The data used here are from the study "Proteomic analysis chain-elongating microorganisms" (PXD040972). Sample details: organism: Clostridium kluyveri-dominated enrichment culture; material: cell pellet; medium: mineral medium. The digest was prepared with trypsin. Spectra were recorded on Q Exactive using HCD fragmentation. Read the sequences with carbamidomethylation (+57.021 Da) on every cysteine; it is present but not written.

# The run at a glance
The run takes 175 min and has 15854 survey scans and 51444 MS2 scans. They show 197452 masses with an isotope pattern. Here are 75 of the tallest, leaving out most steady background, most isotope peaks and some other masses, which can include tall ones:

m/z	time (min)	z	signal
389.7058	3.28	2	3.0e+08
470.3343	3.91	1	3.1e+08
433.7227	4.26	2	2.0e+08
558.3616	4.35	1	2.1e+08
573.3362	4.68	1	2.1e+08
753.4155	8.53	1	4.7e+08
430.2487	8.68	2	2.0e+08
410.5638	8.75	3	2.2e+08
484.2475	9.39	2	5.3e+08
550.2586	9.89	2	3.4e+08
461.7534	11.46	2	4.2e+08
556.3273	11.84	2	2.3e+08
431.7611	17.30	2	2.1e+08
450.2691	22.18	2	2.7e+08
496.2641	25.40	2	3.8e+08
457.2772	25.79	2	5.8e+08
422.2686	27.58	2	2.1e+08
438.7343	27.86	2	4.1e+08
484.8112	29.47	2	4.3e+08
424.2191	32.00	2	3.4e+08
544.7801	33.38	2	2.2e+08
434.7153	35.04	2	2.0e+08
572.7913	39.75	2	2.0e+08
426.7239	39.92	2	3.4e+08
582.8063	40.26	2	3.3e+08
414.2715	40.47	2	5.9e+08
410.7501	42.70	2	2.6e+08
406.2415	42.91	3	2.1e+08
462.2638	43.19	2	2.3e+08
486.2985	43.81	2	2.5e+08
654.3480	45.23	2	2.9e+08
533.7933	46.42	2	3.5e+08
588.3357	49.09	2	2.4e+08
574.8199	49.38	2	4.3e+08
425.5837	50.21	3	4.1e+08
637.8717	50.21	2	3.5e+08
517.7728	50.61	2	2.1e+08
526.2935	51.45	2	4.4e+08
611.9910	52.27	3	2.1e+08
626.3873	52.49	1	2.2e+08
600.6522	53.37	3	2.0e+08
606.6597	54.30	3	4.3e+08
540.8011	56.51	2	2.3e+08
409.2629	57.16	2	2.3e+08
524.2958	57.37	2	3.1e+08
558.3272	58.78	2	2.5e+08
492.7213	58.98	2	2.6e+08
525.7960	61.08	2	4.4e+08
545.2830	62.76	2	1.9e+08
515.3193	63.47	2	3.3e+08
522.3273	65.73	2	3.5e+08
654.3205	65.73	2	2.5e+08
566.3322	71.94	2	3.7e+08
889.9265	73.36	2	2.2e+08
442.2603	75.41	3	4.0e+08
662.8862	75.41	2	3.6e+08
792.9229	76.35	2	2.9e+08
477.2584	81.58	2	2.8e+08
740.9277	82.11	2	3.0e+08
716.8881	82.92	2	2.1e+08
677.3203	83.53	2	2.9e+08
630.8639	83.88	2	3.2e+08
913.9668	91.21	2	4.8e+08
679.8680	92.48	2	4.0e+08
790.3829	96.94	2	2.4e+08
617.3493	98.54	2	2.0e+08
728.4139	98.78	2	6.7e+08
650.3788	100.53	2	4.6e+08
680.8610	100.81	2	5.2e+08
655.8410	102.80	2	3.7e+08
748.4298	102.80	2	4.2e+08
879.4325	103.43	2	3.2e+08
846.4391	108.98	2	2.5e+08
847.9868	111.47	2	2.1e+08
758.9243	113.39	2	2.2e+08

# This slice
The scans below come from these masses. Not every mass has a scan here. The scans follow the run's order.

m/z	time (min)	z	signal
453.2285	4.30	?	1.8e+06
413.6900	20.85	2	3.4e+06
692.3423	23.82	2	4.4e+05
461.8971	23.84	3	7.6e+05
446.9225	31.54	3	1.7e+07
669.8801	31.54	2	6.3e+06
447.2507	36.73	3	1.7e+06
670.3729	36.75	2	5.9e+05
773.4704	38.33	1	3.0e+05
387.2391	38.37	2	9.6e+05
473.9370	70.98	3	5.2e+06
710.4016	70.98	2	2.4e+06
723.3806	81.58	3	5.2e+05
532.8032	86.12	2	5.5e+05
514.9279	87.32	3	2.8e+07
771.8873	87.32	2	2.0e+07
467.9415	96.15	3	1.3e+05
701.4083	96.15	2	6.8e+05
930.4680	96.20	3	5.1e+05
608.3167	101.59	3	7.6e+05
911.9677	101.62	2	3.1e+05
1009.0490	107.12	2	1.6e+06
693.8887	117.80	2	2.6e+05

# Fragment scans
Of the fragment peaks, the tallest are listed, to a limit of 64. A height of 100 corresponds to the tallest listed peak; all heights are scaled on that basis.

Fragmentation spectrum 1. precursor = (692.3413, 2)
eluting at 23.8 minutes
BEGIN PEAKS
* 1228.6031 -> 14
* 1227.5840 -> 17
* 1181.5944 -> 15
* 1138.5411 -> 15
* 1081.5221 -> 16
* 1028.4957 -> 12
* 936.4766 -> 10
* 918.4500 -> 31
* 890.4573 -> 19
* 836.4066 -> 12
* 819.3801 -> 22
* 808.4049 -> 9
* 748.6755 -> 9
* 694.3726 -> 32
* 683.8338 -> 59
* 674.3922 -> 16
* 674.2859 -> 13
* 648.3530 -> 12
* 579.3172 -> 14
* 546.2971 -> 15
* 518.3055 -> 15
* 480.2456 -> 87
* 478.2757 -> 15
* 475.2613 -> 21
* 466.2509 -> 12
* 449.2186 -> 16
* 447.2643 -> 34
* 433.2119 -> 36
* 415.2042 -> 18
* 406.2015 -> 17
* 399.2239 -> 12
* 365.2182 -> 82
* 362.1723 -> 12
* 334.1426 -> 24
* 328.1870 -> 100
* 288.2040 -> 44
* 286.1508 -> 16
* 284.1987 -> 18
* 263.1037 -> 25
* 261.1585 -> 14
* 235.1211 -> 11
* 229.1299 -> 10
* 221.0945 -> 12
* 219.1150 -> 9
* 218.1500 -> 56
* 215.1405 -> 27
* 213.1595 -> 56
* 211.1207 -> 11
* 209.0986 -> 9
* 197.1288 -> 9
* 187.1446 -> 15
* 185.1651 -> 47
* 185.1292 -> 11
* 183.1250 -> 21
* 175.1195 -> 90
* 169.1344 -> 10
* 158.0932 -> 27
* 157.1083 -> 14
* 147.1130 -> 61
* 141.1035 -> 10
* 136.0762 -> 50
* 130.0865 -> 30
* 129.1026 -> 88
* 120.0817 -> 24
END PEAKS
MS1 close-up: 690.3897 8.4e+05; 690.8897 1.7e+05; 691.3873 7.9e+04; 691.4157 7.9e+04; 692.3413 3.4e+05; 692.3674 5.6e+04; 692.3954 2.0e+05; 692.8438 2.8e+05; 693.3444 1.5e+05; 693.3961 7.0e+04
Best match: RAQGYDGAVYGAR (confidence 0.99)
Fragment annotation: {"175.1195": "y1", "683.8338": "precursor-NH3²⁺", "136.0762": "imm. Y", "918.4500": "b9", "158.0932": "y1-NH3", "819.3801": "b8", "890.4573": "a9", "1227.5840": "y12", "1081.5221": "b10", "286.1508": "y3-NH3", "449.2186": "y4-NH3", "1138.5411": "b11", "157.1083": "y1-H2O", "674.2859": "b6-NH3", "1028.4957": "y10", "466.2509": "y4", "211.1207": "b2-NH3", "229.1299": "y2-NH3", "808.4049": "y8"}

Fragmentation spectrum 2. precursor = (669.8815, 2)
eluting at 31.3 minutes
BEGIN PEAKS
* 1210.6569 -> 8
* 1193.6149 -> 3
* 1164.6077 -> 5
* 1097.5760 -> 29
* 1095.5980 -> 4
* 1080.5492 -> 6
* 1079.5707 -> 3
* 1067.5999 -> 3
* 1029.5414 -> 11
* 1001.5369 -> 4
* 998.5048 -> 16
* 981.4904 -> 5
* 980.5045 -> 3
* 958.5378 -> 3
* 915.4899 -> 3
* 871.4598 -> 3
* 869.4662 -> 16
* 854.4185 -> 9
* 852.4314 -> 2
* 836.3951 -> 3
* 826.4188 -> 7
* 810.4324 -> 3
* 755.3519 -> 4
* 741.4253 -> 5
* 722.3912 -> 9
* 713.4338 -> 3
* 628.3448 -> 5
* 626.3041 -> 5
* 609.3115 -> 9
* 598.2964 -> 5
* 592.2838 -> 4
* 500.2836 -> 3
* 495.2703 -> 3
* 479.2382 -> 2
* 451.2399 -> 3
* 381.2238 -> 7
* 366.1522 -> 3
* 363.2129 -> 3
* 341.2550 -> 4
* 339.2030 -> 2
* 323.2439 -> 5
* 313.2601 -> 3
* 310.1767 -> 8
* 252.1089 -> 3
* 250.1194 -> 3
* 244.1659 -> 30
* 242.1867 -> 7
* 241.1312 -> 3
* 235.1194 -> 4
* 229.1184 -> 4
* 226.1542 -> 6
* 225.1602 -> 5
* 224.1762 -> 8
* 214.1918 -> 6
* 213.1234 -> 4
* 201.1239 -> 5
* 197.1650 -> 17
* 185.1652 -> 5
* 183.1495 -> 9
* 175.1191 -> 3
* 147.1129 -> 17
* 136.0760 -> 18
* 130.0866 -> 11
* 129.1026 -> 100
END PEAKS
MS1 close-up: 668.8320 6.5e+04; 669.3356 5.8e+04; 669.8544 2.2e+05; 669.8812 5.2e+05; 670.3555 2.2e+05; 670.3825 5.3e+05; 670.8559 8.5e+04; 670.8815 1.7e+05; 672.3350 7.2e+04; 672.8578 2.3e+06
Best match: KIVEFLNNHPK (confidence 0.99)
Fragment annotation: {"129.1026": "y1-H2O", "244.1659": "y2", "1097.5760": "y9", "147.1129": "y1", "869.4662": "y7", "998.5048": "y8", "130.0866": "y1-NH3", "609.3115": "y5", "722.3912": "y6", "224.1762": "b2-H2O", "1210.6569": "y10", "242.1867": "b2", "381.2238": "y3", "226.1542": "y2-H2O", "1080.5492": "y9-NH3", "214.1918": "a2", "201.1239": "internal VE-CO", "323.2439": "b3-H2O", "225.1602": "b2-NH3", "341.2550": "b3", "1095.5980": "b9", "592.2838": "y5-NH3", "229.1184": "internal VE", "235.1194": "internal HP", "366.1522": "internal NNH", "313.2601": "a3", "1067.5999": "a9", "495.2703": "y4", "252.1089": "internal NH", "363.2129": "y3-H2O", "1079.5707": "y9-H2O", "958.5378": "b8", "980.5045": "y8-H2O", "479.2382": "internal LNNH", "852.4314": "y7-NH3"}
Probably co-isolated: TRLEQISSNYK (2+, m/z 669.86): y2 310.1767, b4 500.2836, b5 628.3448, b6 741.4253, b8 915.4899

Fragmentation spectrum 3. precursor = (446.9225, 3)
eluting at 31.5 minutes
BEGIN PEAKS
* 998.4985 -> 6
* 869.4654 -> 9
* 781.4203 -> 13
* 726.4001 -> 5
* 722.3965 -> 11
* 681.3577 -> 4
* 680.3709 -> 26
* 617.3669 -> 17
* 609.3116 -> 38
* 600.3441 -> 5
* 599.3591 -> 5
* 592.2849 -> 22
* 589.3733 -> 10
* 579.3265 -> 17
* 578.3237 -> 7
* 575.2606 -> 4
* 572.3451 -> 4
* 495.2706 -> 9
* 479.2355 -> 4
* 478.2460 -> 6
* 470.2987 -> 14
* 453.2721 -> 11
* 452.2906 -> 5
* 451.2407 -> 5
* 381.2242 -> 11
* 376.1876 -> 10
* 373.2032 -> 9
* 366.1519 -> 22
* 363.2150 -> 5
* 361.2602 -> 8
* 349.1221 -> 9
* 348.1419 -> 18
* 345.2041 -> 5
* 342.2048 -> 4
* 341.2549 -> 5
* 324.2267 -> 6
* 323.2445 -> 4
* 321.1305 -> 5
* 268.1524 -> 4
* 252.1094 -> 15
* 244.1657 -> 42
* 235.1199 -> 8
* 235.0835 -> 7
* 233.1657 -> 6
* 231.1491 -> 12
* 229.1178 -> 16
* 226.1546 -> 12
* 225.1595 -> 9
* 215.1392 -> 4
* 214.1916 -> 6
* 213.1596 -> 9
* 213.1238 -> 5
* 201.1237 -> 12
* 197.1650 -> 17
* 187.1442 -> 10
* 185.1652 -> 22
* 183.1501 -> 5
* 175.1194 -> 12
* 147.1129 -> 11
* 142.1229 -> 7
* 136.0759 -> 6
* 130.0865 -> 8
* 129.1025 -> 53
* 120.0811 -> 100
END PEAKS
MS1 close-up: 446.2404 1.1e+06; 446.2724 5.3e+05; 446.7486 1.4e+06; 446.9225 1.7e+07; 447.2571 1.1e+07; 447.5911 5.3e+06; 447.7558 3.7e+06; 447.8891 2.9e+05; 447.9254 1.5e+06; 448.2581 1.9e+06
Same neutral mass as scan 2, in a different charge state and at about the same time. Shared peaks include scan 2's y1, y2, y3, y4, y5, y6, y7 and y8.
Best match: KIVEFLNNHPK (confidence 0.99)
Fragment annotation: {"120.0811": "imm. F", "129.1025": "y1-H2O", "244.1657": "y2", "609.3116": "y5", "185.1652": "internal IV-CO", "366.1519": "internal NNH", "592.2849": "y5-NH3", "617.3669": "b5", "229.1178": "internal VE", "252.1094": "internal NH", "470.2987": "b4", "201.1237": "internal VE-CO", "226.1546": "y2-H2O", "453.2721": "b4-NH3", "722.3965": "y6", "147.1129": "y1", "381.2242": "y3", "589.3733": "a5", "376.1876": "internal VEF", "495.2706": "y4", "225.1595": "b2-NH3", "213.1596": "internal IV", "869.4654": "y7", "235.1199": "internal HP", "130.0865": "y1-NH3", "214.1916": "a2", "324.2267": "b3-NH3", "998.4985": "y8", "478.2460": "y4-NH3", "600.3441": "b5-NH3", "599.3591": "b5-H2O", "452.2906": "b4-H2O", "341.2549": "b3", "363.2150": "y3-H2O", "323.2445": "b3-H2O", "342.2048": "internal IVE", "479.2355": "internal LNNH"}

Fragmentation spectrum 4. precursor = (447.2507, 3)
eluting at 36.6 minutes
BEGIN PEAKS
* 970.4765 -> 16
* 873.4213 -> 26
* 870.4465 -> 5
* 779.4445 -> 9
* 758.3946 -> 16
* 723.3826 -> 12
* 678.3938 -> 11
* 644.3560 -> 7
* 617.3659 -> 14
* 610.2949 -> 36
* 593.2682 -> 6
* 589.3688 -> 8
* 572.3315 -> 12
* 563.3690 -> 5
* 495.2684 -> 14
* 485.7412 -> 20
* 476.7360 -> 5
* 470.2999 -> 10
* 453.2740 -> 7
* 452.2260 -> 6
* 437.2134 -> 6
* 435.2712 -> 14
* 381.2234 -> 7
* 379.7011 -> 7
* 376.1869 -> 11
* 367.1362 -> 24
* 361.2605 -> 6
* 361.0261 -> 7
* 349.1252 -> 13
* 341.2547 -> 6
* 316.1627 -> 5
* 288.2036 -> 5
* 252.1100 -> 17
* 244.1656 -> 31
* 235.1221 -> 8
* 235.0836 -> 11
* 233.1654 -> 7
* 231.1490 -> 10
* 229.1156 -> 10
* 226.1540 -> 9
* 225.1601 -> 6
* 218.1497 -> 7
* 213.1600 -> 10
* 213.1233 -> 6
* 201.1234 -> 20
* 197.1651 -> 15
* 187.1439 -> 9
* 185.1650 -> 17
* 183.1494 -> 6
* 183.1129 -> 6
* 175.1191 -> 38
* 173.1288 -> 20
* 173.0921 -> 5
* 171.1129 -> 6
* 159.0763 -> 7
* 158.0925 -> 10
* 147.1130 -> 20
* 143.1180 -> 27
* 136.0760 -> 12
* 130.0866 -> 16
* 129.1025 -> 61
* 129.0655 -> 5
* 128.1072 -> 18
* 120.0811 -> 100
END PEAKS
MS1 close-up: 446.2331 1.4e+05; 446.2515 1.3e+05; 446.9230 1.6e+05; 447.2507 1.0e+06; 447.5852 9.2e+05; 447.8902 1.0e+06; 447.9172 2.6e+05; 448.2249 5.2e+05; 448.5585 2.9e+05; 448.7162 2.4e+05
Against scan 2, the neutral mass is about 0.98 Da heavier. Recurring here: scan 2's b3, y1, y2, y3 and y4. Shifted by that mass: scan 2's y5 to 610.2949, y6 to 723.3826, y7 to 870.4465.
Best match: KIVEFLN(deam)NHPK (confidence 0.95)
Fragment annotation: {"120.0811": "imm. F", "129.1025": "y1-H2O", "610.2949": "y5", "244.1656": "y2", "367.1362": "internal N(deam)NH", "147.1130": "y1", "130.0866": "y1-NH3", "617.3659": "b5", "495.2684": "y4", "723.3826": "y6", "376.1869": "internal VEF", "470.2999": "b4", "226.1540": "y2-H2O", "589.3688": "a5", "381.2234": "y3", "453.2740": "b4-NH3", "593.2682": "y5-NH3", "341.2547": "b3", "225.1601": "b2-NH3", "870.4465": "y7"}

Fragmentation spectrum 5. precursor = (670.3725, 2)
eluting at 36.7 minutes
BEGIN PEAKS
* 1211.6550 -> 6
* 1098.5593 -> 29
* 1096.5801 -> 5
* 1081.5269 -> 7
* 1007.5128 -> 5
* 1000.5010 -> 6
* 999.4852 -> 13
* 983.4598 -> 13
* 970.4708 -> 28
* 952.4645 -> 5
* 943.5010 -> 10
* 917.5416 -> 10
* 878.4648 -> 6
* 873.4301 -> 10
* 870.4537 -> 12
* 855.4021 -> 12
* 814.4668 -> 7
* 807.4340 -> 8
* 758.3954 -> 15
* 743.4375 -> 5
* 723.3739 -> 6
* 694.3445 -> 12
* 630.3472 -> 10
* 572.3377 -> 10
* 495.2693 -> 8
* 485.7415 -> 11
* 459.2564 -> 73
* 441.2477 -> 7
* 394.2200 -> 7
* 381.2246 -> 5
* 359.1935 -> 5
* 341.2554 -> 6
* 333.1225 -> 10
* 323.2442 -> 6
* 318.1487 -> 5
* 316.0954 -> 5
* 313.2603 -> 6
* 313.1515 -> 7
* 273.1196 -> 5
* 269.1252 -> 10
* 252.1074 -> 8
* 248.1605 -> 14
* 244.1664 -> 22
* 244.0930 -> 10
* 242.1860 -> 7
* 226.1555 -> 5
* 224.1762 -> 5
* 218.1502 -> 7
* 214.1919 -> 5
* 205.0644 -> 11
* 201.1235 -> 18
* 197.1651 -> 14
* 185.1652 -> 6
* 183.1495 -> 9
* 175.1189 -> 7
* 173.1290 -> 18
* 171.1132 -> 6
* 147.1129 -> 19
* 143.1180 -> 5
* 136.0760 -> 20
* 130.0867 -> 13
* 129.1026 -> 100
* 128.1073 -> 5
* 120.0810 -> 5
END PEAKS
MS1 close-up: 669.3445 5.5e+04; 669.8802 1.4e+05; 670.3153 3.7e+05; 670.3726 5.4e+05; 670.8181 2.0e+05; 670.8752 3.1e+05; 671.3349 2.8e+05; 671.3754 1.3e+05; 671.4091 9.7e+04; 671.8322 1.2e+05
The same neutral mass as scan 4, at another charge and at about the same time. Shared peaks include scan 4's b3, y1, y2, y3, y4, y6 and y7.
Best match: KIVEFLN(deam)NHPK (confidence 0.90); else KIVEFLNN(deam)HPK (confidence 0.05)
Positional isomers that this scan does not fully resolve.
Fragment annotation under the best match: {"129.1026": "y1-H2O", "1098.5593": "y9", "244.1664": "y2", "147.1129": "y1", "130.0867": "y1-NH3", "999.4852": "y8", "870.4537": "y7", "495.2693": "y4", "1081.5269": "y9-NH3", "242.1860": "b2", "1211.6550": "y10", "723.3739": "y6", "323.2442": "b3-H2O", "313.2603": "a3", "341.2554": "b3", "226.1555": "y2-H2O", "214.1919": "a2", "1096.5801": "b9", "381.2246": "y3", "224.1762": "b2-H2O", "120.0810": "imm. F"}

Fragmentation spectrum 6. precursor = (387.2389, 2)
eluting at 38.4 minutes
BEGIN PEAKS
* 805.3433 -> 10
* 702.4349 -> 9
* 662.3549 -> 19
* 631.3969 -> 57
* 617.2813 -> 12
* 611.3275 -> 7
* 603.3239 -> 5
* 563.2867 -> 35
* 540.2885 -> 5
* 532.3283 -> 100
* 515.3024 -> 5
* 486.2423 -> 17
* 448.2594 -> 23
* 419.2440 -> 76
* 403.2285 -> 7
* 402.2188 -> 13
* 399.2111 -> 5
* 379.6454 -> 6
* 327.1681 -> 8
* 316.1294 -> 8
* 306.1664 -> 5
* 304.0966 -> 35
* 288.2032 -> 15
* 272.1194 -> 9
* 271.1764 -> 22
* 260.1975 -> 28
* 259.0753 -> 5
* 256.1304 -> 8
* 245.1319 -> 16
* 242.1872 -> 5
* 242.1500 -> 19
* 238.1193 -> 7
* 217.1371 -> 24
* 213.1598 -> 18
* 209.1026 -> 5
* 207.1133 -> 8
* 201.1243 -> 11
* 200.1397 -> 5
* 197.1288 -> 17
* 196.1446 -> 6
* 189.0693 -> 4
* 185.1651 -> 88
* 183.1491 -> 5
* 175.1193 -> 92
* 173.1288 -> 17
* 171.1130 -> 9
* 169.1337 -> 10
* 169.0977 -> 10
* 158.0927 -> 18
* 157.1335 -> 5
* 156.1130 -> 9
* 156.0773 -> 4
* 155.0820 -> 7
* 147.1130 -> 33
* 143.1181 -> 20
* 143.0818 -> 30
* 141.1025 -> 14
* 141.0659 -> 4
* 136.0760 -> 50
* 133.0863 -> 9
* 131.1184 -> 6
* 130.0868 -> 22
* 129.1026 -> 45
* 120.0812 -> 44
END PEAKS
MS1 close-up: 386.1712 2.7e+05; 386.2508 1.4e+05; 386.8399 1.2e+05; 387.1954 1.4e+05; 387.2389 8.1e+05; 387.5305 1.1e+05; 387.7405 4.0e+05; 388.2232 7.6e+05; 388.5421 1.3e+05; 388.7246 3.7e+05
Best match: AAVLMLR (confidence 0.99)
Fragment annotation: {"532.3283": "y4", "175.1193": "y1", "419.2440": "y3", "631.3969": "y5", "143.0818": "b2", "271.1764": "y2-NH3", "242.1500": "b3", "158.0927": "y1-NH3", "288.2032": "y2", "402.2188": "y3-NH3", "702.4349": "y6", "515.3024": "y4-NH3"}

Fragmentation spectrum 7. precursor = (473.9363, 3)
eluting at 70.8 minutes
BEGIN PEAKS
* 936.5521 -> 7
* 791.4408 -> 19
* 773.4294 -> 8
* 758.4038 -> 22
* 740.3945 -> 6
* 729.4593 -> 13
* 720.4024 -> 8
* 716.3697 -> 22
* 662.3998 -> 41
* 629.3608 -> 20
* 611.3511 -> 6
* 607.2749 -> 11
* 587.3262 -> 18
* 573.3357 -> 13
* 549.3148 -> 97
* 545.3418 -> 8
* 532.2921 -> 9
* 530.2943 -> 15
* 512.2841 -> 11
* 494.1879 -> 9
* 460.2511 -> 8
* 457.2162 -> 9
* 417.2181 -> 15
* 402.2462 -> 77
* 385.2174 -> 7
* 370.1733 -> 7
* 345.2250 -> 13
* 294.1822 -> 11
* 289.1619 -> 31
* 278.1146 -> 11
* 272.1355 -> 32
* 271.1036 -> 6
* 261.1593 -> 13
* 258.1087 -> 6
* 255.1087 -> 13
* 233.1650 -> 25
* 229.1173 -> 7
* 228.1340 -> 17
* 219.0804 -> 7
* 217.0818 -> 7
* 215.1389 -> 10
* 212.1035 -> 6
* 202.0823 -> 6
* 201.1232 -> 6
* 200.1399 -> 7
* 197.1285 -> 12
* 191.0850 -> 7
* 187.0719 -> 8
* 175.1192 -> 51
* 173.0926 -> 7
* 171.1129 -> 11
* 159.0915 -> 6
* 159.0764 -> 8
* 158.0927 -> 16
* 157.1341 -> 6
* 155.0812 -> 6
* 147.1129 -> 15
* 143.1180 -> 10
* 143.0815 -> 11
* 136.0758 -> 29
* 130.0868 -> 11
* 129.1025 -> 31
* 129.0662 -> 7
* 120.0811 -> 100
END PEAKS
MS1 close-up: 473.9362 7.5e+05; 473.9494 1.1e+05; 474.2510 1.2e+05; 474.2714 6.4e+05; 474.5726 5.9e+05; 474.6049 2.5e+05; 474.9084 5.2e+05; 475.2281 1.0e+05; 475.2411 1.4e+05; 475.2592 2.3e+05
Best match: KLNSSVELFLNR (confidence 0.99)
Fragment annotation: {"120.0811": "imm. F", "549.3148": "y4", "402.2462": "y3", "175.1192": "y1", "662.3998": "y5", "272.1355": "y2-NH3", "289.1619": "y2", "233.1650": "internal LF-CO", "758.4038": "b7", "629.3608": "b6", "791.4408": "y6", "228.1340": "internal LN", "158.0927": "y1-NH3", "530.2943": "b5", "261.1593": "internal LF", "512.2841": "b5-H2O", "532.2921": "y4-NH3", "773.4294": "y6-H2O", "385.2174": "y3-NH3", "229.1173": "internal VE", "200.1399": "internal LN-CO", "201.1232": "internal VE-CO", "202.0823": "internal NS", "611.3511": "b6-H2O", "740.3945": "b7-H2O"}

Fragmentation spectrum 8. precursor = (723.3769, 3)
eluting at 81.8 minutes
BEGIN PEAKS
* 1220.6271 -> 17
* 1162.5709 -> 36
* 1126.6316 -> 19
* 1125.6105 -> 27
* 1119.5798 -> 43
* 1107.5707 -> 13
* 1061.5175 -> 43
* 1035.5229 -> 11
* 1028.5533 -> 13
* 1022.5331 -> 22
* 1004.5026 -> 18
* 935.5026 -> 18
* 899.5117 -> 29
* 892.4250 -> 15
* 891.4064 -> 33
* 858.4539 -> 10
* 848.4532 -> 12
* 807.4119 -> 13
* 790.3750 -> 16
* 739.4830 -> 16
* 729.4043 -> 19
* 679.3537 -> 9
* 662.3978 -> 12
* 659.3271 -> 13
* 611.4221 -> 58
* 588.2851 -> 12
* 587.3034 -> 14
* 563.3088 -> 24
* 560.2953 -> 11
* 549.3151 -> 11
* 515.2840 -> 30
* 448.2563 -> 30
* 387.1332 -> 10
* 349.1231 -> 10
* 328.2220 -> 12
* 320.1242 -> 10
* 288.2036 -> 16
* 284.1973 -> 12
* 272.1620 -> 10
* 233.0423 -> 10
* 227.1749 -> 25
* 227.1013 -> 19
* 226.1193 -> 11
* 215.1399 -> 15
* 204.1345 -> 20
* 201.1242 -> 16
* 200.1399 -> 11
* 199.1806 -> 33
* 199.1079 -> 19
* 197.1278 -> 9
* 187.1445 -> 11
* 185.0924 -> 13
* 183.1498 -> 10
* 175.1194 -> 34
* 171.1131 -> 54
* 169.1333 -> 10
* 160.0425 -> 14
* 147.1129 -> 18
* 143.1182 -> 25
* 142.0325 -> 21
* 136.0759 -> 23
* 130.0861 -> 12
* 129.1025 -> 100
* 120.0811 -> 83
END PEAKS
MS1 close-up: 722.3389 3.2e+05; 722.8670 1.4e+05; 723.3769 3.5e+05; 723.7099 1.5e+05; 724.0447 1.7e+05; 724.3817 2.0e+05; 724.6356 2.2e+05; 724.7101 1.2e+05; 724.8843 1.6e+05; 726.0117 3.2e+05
Best match: KSEELPYTISEFTKPVDGK (confidence 0.90)
Fragment annotation: {"129.1025": "y1-H2O", "120.0811": "imm. F", "515.2840": "y5", "136.0759": "imm. Y", "204.1345": "y2", "199.1079": "b2-NH3", "147.1129": "y1", "587.3034": "b5", "1107.5707": "y10", "130.0861": "y1-NH3"}
Probably co-isolated: LITPSSGEIFINR (2+, m/z 723.90): y1 175.1194, b2 227.1749, b3 328.2220, y4 549.3151, y5 662.3978, y9 1022.5331, y10 1119.5798, y11 1220.6271

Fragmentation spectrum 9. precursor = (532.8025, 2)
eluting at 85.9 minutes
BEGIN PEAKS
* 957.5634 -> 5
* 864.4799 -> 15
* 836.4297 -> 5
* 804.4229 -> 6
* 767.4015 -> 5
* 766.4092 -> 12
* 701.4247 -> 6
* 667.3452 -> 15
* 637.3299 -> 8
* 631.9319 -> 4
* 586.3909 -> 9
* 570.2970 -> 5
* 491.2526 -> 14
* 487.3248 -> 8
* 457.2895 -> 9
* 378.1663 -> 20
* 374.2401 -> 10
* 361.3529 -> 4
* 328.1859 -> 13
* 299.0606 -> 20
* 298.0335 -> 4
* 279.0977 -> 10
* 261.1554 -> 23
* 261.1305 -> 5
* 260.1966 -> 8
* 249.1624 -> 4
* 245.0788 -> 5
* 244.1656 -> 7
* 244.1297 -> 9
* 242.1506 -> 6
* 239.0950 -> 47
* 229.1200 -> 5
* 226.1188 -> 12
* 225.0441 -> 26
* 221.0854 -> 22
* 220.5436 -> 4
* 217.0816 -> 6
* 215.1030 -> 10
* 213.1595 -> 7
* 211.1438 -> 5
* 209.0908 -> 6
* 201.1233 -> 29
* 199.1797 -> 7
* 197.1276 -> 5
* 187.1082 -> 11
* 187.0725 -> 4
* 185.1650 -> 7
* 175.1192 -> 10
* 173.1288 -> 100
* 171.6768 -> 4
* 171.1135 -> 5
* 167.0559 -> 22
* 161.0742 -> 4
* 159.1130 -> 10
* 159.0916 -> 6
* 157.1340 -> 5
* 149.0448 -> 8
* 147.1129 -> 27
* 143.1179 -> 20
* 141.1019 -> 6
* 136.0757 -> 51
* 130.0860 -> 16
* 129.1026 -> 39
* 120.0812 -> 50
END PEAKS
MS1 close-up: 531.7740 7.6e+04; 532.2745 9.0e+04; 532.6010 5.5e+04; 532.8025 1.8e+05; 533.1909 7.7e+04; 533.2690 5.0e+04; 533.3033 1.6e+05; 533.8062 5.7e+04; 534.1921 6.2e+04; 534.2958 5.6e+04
Best match: SLYDVLINK (confidence 0.99)
Fragment annotation: {"173.1288": "a2", "136.0757": "imm. Y", "129.1026": "y1-H2O", "201.1233": "b2", "147.1129": "y1", "261.1554": "y2", "378.1663": "internal YDV", "130.0860": "y1-NH3", "864.4799": "y7", "491.2526": "internal LYDV", "328.1859": "internal DVL", "374.2401": "y3", "244.1297": "y2-NH3", "586.3909": "y5", "487.3248": "y4", "244.1656": "y4²⁺", "701.4247": "y6"}

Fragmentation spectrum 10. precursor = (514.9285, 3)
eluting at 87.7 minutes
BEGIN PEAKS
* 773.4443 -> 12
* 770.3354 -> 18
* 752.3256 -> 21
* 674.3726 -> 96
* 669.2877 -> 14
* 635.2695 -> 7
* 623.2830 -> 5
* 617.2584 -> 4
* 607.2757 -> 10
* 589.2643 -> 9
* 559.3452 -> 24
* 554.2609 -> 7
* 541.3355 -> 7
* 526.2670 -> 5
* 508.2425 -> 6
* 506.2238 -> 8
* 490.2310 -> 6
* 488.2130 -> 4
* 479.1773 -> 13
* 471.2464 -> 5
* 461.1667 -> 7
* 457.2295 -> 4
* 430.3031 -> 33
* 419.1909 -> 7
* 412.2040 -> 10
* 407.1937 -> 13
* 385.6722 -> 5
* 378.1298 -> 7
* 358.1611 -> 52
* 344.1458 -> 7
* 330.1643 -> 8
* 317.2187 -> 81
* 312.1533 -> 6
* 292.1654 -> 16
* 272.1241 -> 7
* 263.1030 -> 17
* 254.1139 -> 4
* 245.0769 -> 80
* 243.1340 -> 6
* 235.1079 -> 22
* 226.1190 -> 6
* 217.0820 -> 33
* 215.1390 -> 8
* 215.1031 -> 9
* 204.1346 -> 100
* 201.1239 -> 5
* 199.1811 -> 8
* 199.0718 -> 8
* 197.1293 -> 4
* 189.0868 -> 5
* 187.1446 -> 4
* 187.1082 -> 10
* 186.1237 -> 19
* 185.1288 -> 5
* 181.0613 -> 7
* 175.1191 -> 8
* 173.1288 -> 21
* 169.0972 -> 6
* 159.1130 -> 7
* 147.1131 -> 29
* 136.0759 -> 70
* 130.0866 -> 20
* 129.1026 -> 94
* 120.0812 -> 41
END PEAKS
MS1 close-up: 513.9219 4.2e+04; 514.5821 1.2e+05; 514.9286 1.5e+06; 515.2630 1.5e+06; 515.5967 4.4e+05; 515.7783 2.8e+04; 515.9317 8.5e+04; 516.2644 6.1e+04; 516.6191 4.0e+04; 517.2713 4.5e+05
Best match: YKDFDTVDEILGK (confidence 0.99)
Fragment annotation: {"204.1346": "y2", "674.3726": "y6", "129.1026": "y1-H2O", "317.2187": "y3", "245.0769": "internal DE", "136.0759": "imm. Y", "358.1611": "internal DEI", "120.0812": "imm. F", "430.3031": "y4", "217.0820": "internal DT", "147.1131": "y1", "559.3452": "y5", "235.1079": "internal DF-CO", "173.1288": "internal TV-CO", "752.3256": "b6-H2O", "130.0866": "y1-NH3", "186.1237": "y2-H2O", "770.3354": "b6", "263.1030": "internal DF", "292.1654": "b2", "669.2877": "b5", "479.1773": "internal DFDT", "407.1937": "b3", "773.4443": "y7", "187.1082": "y2-NH3", "215.1031": "internal VD", "215.1390": "internal EI-CO", "506.2238": "internal KDFD", "199.0718": "internal DT-H2O", "554.2609": "b4", "541.3355": "y5-H2O", "159.1130": "y3²⁺", "344.1458": "internal VDE", "378.1298": "internal DFD", "243.1340": "internal EI", "526.2670": "a4", "471.2464": "internal DEIL", "385.6722": "b6²⁺", "201.1239": "internal TV", "189.0868": "internal DT-CO", "457.2295": "internal VDEI"}

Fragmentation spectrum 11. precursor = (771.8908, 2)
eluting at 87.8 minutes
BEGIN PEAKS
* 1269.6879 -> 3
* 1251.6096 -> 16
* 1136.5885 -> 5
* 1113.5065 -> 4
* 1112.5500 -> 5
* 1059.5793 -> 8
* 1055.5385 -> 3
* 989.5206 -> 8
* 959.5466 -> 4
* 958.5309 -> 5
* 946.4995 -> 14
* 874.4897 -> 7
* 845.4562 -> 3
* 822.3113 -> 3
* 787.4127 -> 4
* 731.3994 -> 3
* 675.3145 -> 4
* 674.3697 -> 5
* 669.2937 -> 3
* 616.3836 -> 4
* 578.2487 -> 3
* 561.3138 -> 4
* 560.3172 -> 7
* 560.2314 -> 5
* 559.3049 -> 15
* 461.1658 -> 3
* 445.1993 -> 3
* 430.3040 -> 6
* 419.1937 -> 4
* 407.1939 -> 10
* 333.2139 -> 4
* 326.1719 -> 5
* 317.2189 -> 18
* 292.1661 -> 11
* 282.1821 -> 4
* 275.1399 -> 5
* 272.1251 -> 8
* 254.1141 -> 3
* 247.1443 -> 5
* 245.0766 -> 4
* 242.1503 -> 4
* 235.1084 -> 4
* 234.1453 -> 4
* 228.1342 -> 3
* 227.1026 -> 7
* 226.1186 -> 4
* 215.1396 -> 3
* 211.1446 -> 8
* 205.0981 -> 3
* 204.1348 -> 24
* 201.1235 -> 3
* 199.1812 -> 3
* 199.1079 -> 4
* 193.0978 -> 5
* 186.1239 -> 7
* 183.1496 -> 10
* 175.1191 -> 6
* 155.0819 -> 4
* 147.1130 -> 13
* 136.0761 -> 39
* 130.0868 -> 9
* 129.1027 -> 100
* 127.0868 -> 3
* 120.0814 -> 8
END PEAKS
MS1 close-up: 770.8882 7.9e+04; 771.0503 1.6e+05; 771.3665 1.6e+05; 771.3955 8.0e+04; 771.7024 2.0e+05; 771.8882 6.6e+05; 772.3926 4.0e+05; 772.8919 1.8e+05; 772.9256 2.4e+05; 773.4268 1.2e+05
Same neutral mass as scan 10, at another charge and at about the same time. Shared peaks include that scan's b2, b3, b5, y1, y2, y3, y4 and y6.
Best match: YKDFDTVDEILGK (confidence 0.99)
Fragment annotation: {"129.1027": "y1-H2O", "136.0761": "imm. Y", "204.1348": "y2", "317.2189": "y3", "1251.6096": "y11", "147.1130": "y1", "292.1661": "b2", "407.1939": "b3", "130.0868": "y1-NH3", "120.0814": "imm. F", "989.5206": "y9", "186.1239": "y2-H2O", "874.4897": "y8", "430.3040": "y4", "674.3697": "y6", "275.1399": "b2-NH3", "1136.5885": "y10", "669.2937": "b5"}

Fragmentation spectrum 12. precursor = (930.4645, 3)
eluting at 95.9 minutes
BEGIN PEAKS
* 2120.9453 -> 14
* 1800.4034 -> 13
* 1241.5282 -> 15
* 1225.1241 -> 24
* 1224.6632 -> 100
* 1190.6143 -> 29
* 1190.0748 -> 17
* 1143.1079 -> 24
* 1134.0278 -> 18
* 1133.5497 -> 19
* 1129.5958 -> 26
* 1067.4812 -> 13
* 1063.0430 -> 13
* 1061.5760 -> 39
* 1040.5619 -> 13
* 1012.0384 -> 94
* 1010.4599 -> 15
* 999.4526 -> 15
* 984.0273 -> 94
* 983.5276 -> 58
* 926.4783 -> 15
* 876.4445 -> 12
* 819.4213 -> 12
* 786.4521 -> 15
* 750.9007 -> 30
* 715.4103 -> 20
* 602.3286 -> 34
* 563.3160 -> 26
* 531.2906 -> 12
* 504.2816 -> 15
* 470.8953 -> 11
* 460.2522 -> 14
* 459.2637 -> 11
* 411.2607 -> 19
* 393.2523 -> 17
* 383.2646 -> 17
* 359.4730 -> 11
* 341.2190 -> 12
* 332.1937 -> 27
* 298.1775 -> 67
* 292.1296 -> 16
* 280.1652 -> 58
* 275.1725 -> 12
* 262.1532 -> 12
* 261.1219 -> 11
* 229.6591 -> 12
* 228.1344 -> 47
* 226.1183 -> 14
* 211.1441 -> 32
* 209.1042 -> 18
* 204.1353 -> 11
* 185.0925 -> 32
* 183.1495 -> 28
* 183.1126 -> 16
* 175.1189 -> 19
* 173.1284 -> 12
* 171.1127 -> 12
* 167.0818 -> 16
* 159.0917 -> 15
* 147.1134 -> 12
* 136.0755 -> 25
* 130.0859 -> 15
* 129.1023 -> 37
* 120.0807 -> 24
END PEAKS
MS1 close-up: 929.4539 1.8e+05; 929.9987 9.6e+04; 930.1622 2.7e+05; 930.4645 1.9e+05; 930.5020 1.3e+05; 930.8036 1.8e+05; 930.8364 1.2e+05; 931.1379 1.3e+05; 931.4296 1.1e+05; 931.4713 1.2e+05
Best match: LPSILNGNNDFGDAHPNNLAIAAQGGAK (confidence 0.90)
Fragment annotation: {"1224.6632": "y13", "298.1775": "b3", "280.1652": "b3-H2O", "129.1023": "y1-H2O", "602.3286": "y7", "211.1441": "b2", "183.1495": "a2", "332.1937": "y4", "120.0807": "imm. F", "715.4103": "y8", "411.2607": "b4", "1133.5497": "y23²⁺", "1190.0748": "y24²⁺", "383.2646": "a4", "393.2523": "b4-H2O", "786.4521": "y9", "130.0859": "y1-NH3", "460.2522": "y5", "275.1725": "y3", "341.2190": "internal ILN", "147.1134": "y1", "876.4445": "y18²⁺", "531.2906": "y6"}

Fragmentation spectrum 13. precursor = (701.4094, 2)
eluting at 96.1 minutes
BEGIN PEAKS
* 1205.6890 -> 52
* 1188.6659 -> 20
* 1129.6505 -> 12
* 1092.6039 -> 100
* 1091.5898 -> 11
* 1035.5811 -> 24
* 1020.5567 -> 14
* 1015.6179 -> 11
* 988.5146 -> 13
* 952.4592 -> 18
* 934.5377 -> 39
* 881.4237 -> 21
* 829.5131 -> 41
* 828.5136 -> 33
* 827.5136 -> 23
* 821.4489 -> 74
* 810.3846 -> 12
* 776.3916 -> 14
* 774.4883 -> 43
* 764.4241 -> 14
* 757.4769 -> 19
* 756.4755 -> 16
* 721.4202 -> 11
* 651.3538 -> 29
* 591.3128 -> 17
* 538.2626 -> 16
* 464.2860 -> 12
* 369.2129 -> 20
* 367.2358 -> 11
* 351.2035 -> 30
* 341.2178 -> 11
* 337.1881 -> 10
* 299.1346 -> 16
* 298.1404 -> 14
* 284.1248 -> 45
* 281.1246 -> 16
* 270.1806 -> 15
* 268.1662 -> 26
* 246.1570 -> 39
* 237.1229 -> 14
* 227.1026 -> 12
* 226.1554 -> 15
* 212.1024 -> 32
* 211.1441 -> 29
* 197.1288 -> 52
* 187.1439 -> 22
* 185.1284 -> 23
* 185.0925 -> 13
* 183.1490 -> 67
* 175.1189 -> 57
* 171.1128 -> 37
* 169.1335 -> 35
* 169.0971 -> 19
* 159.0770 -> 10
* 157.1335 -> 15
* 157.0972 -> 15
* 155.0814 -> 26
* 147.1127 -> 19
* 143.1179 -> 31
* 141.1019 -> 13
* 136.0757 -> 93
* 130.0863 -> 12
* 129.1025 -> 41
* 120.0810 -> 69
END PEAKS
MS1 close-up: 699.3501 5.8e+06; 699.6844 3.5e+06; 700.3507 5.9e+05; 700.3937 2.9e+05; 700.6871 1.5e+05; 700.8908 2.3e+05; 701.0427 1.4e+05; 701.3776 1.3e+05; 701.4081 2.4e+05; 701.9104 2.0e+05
Best match: VPLGTIGIIYEAR (confidence 0.99)
Fragment annotation: {"1092.6039": "y10", "136.0757": "imm. Y", "821.4489": "y7", "175.1189": "y1", "197.1288": "b2", "1205.6890": "y11", "246.1570": "y2", "934.5377": "y8", "169.1335": "a2", "651.3538": "y5", "268.1662": "internal PLG", "1035.5811": "y9", "1188.6659": "y11-NH3", "369.2129": "internal PLGT", "538.2626": "y4", "764.4241": "y6", "367.2358": "b4"}

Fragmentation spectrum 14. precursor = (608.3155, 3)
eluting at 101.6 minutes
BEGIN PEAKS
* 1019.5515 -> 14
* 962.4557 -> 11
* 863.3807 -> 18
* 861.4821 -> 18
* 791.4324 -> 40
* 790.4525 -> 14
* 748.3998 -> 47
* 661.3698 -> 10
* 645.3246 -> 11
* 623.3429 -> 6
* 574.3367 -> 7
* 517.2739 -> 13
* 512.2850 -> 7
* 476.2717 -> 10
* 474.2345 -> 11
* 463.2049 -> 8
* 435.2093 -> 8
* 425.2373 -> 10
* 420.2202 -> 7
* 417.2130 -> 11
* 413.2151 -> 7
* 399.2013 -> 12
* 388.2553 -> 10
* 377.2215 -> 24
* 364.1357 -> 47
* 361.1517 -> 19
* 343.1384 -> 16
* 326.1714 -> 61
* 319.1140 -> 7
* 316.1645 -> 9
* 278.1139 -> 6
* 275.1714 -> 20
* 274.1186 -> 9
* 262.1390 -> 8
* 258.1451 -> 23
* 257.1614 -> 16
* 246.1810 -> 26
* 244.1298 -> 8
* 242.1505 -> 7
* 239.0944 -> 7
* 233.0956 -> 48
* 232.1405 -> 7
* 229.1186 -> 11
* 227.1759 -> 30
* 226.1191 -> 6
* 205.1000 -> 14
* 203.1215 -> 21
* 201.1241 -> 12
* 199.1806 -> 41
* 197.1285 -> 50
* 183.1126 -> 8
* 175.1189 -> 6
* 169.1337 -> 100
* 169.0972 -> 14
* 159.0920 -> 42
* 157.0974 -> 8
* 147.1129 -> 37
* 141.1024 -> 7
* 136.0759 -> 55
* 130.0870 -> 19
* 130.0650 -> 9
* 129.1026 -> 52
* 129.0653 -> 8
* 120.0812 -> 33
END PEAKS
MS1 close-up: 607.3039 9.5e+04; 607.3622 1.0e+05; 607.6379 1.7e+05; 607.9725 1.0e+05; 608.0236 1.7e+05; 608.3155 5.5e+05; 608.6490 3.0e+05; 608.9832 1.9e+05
Best match: YNDKIDNVISSWIQK (confidence 0.99)
Fragment annotation: {"136.0759": "imm. Y", "129.1026": "y1-H2O", "748.3998": "y6", "159.0920": "imm. W", "147.1129": "y1", "258.1451": "y2-NH3", "275.1714": "y2", "130.0870": "y1-NH3", "361.1517": "internal SSW", "861.4821": "y7", "343.1384": "internal SSW-H2O", "257.1614": "y2-H2O", "962.4557": "b8", "474.2345": "internal ISSW", "388.2553": "y3", "661.3698": "y5", "574.3367": "y4", "278.1139": "b2"}

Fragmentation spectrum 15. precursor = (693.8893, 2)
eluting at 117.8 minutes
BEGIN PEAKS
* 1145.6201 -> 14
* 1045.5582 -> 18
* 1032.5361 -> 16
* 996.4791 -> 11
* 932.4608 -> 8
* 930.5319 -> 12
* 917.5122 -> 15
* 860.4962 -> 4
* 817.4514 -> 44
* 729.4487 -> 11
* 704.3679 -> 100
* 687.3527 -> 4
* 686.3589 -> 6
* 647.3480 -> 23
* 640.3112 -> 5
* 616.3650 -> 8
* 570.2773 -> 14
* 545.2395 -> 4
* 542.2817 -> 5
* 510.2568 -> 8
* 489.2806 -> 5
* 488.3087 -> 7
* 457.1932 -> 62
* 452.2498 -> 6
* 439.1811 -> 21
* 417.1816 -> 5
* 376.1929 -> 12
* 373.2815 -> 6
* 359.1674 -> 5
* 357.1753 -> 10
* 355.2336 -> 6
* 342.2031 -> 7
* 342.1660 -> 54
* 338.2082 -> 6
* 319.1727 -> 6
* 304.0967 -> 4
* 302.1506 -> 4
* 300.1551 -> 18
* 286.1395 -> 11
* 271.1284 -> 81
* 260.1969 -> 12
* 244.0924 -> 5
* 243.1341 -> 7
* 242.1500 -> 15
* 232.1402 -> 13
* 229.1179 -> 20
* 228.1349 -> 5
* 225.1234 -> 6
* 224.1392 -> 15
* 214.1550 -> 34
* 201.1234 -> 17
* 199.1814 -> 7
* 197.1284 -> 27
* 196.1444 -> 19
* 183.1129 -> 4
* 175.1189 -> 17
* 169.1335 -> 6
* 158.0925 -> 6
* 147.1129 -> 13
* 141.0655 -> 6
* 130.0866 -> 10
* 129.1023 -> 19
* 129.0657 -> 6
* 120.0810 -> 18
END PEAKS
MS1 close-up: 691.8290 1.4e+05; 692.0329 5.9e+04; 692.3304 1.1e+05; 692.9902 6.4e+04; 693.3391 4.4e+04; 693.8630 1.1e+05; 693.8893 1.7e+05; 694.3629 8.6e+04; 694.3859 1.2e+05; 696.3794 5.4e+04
Best match: ELLNGMLQDILK (confidence 0.90)
Fragment annotation: {"129.1023": "y1-H2O", "917.5122": "y8", "147.1129": "y1", "260.1969": "y2", "996.4791": "b9-H2O", "729.4487": "y6", "130.0866": "y1-NH3", "616.3650": "y5", "510.2568": "b5-NH3", "488.3087": "y4", "243.1341": "b2", "373.2815": "y3", "338.2082": "b3-H2O", "225.1234": "b2-H2O", "452.2498": "b4-H2O", "640.3112": "b6-H2O", "860.4962": "y7"}

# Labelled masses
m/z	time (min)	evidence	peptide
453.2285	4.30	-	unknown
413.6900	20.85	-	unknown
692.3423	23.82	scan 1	RAQGYDGAVYGAR
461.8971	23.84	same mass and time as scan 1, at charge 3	RAQGYDGAVYGAR
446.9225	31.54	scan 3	KIVEFLNNHPK
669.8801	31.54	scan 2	KIVEFLNNHPK
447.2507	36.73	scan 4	KIVEFLN(deam)NHPK
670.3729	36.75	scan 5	KIVEFLN(deam)NHPK (site uncertain)
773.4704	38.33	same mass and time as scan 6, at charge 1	AAVLMLR
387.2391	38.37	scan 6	AAVLMLR
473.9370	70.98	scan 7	KLNSSVELFLNR
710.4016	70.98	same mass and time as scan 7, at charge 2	KLNSSVELFLNR
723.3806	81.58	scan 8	KSEELPYTISEFTKPVDGK
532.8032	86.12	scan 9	SLYDVLINK
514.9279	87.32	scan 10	YKDFDTVDEILGK
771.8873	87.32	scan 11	YKDFDTVDEILGK
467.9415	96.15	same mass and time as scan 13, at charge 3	VPLGTIGIIYEAR
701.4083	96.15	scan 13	VPLGTIGIIYEAR
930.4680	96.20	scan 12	LPSILNGNNDFGDAHPNNLAIAAQGGAK
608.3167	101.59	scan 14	YNDKIDNVISSWIQK
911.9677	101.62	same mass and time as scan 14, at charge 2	YNDKIDNVISSWIQK
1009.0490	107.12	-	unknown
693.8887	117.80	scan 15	ELLNGMLQDILK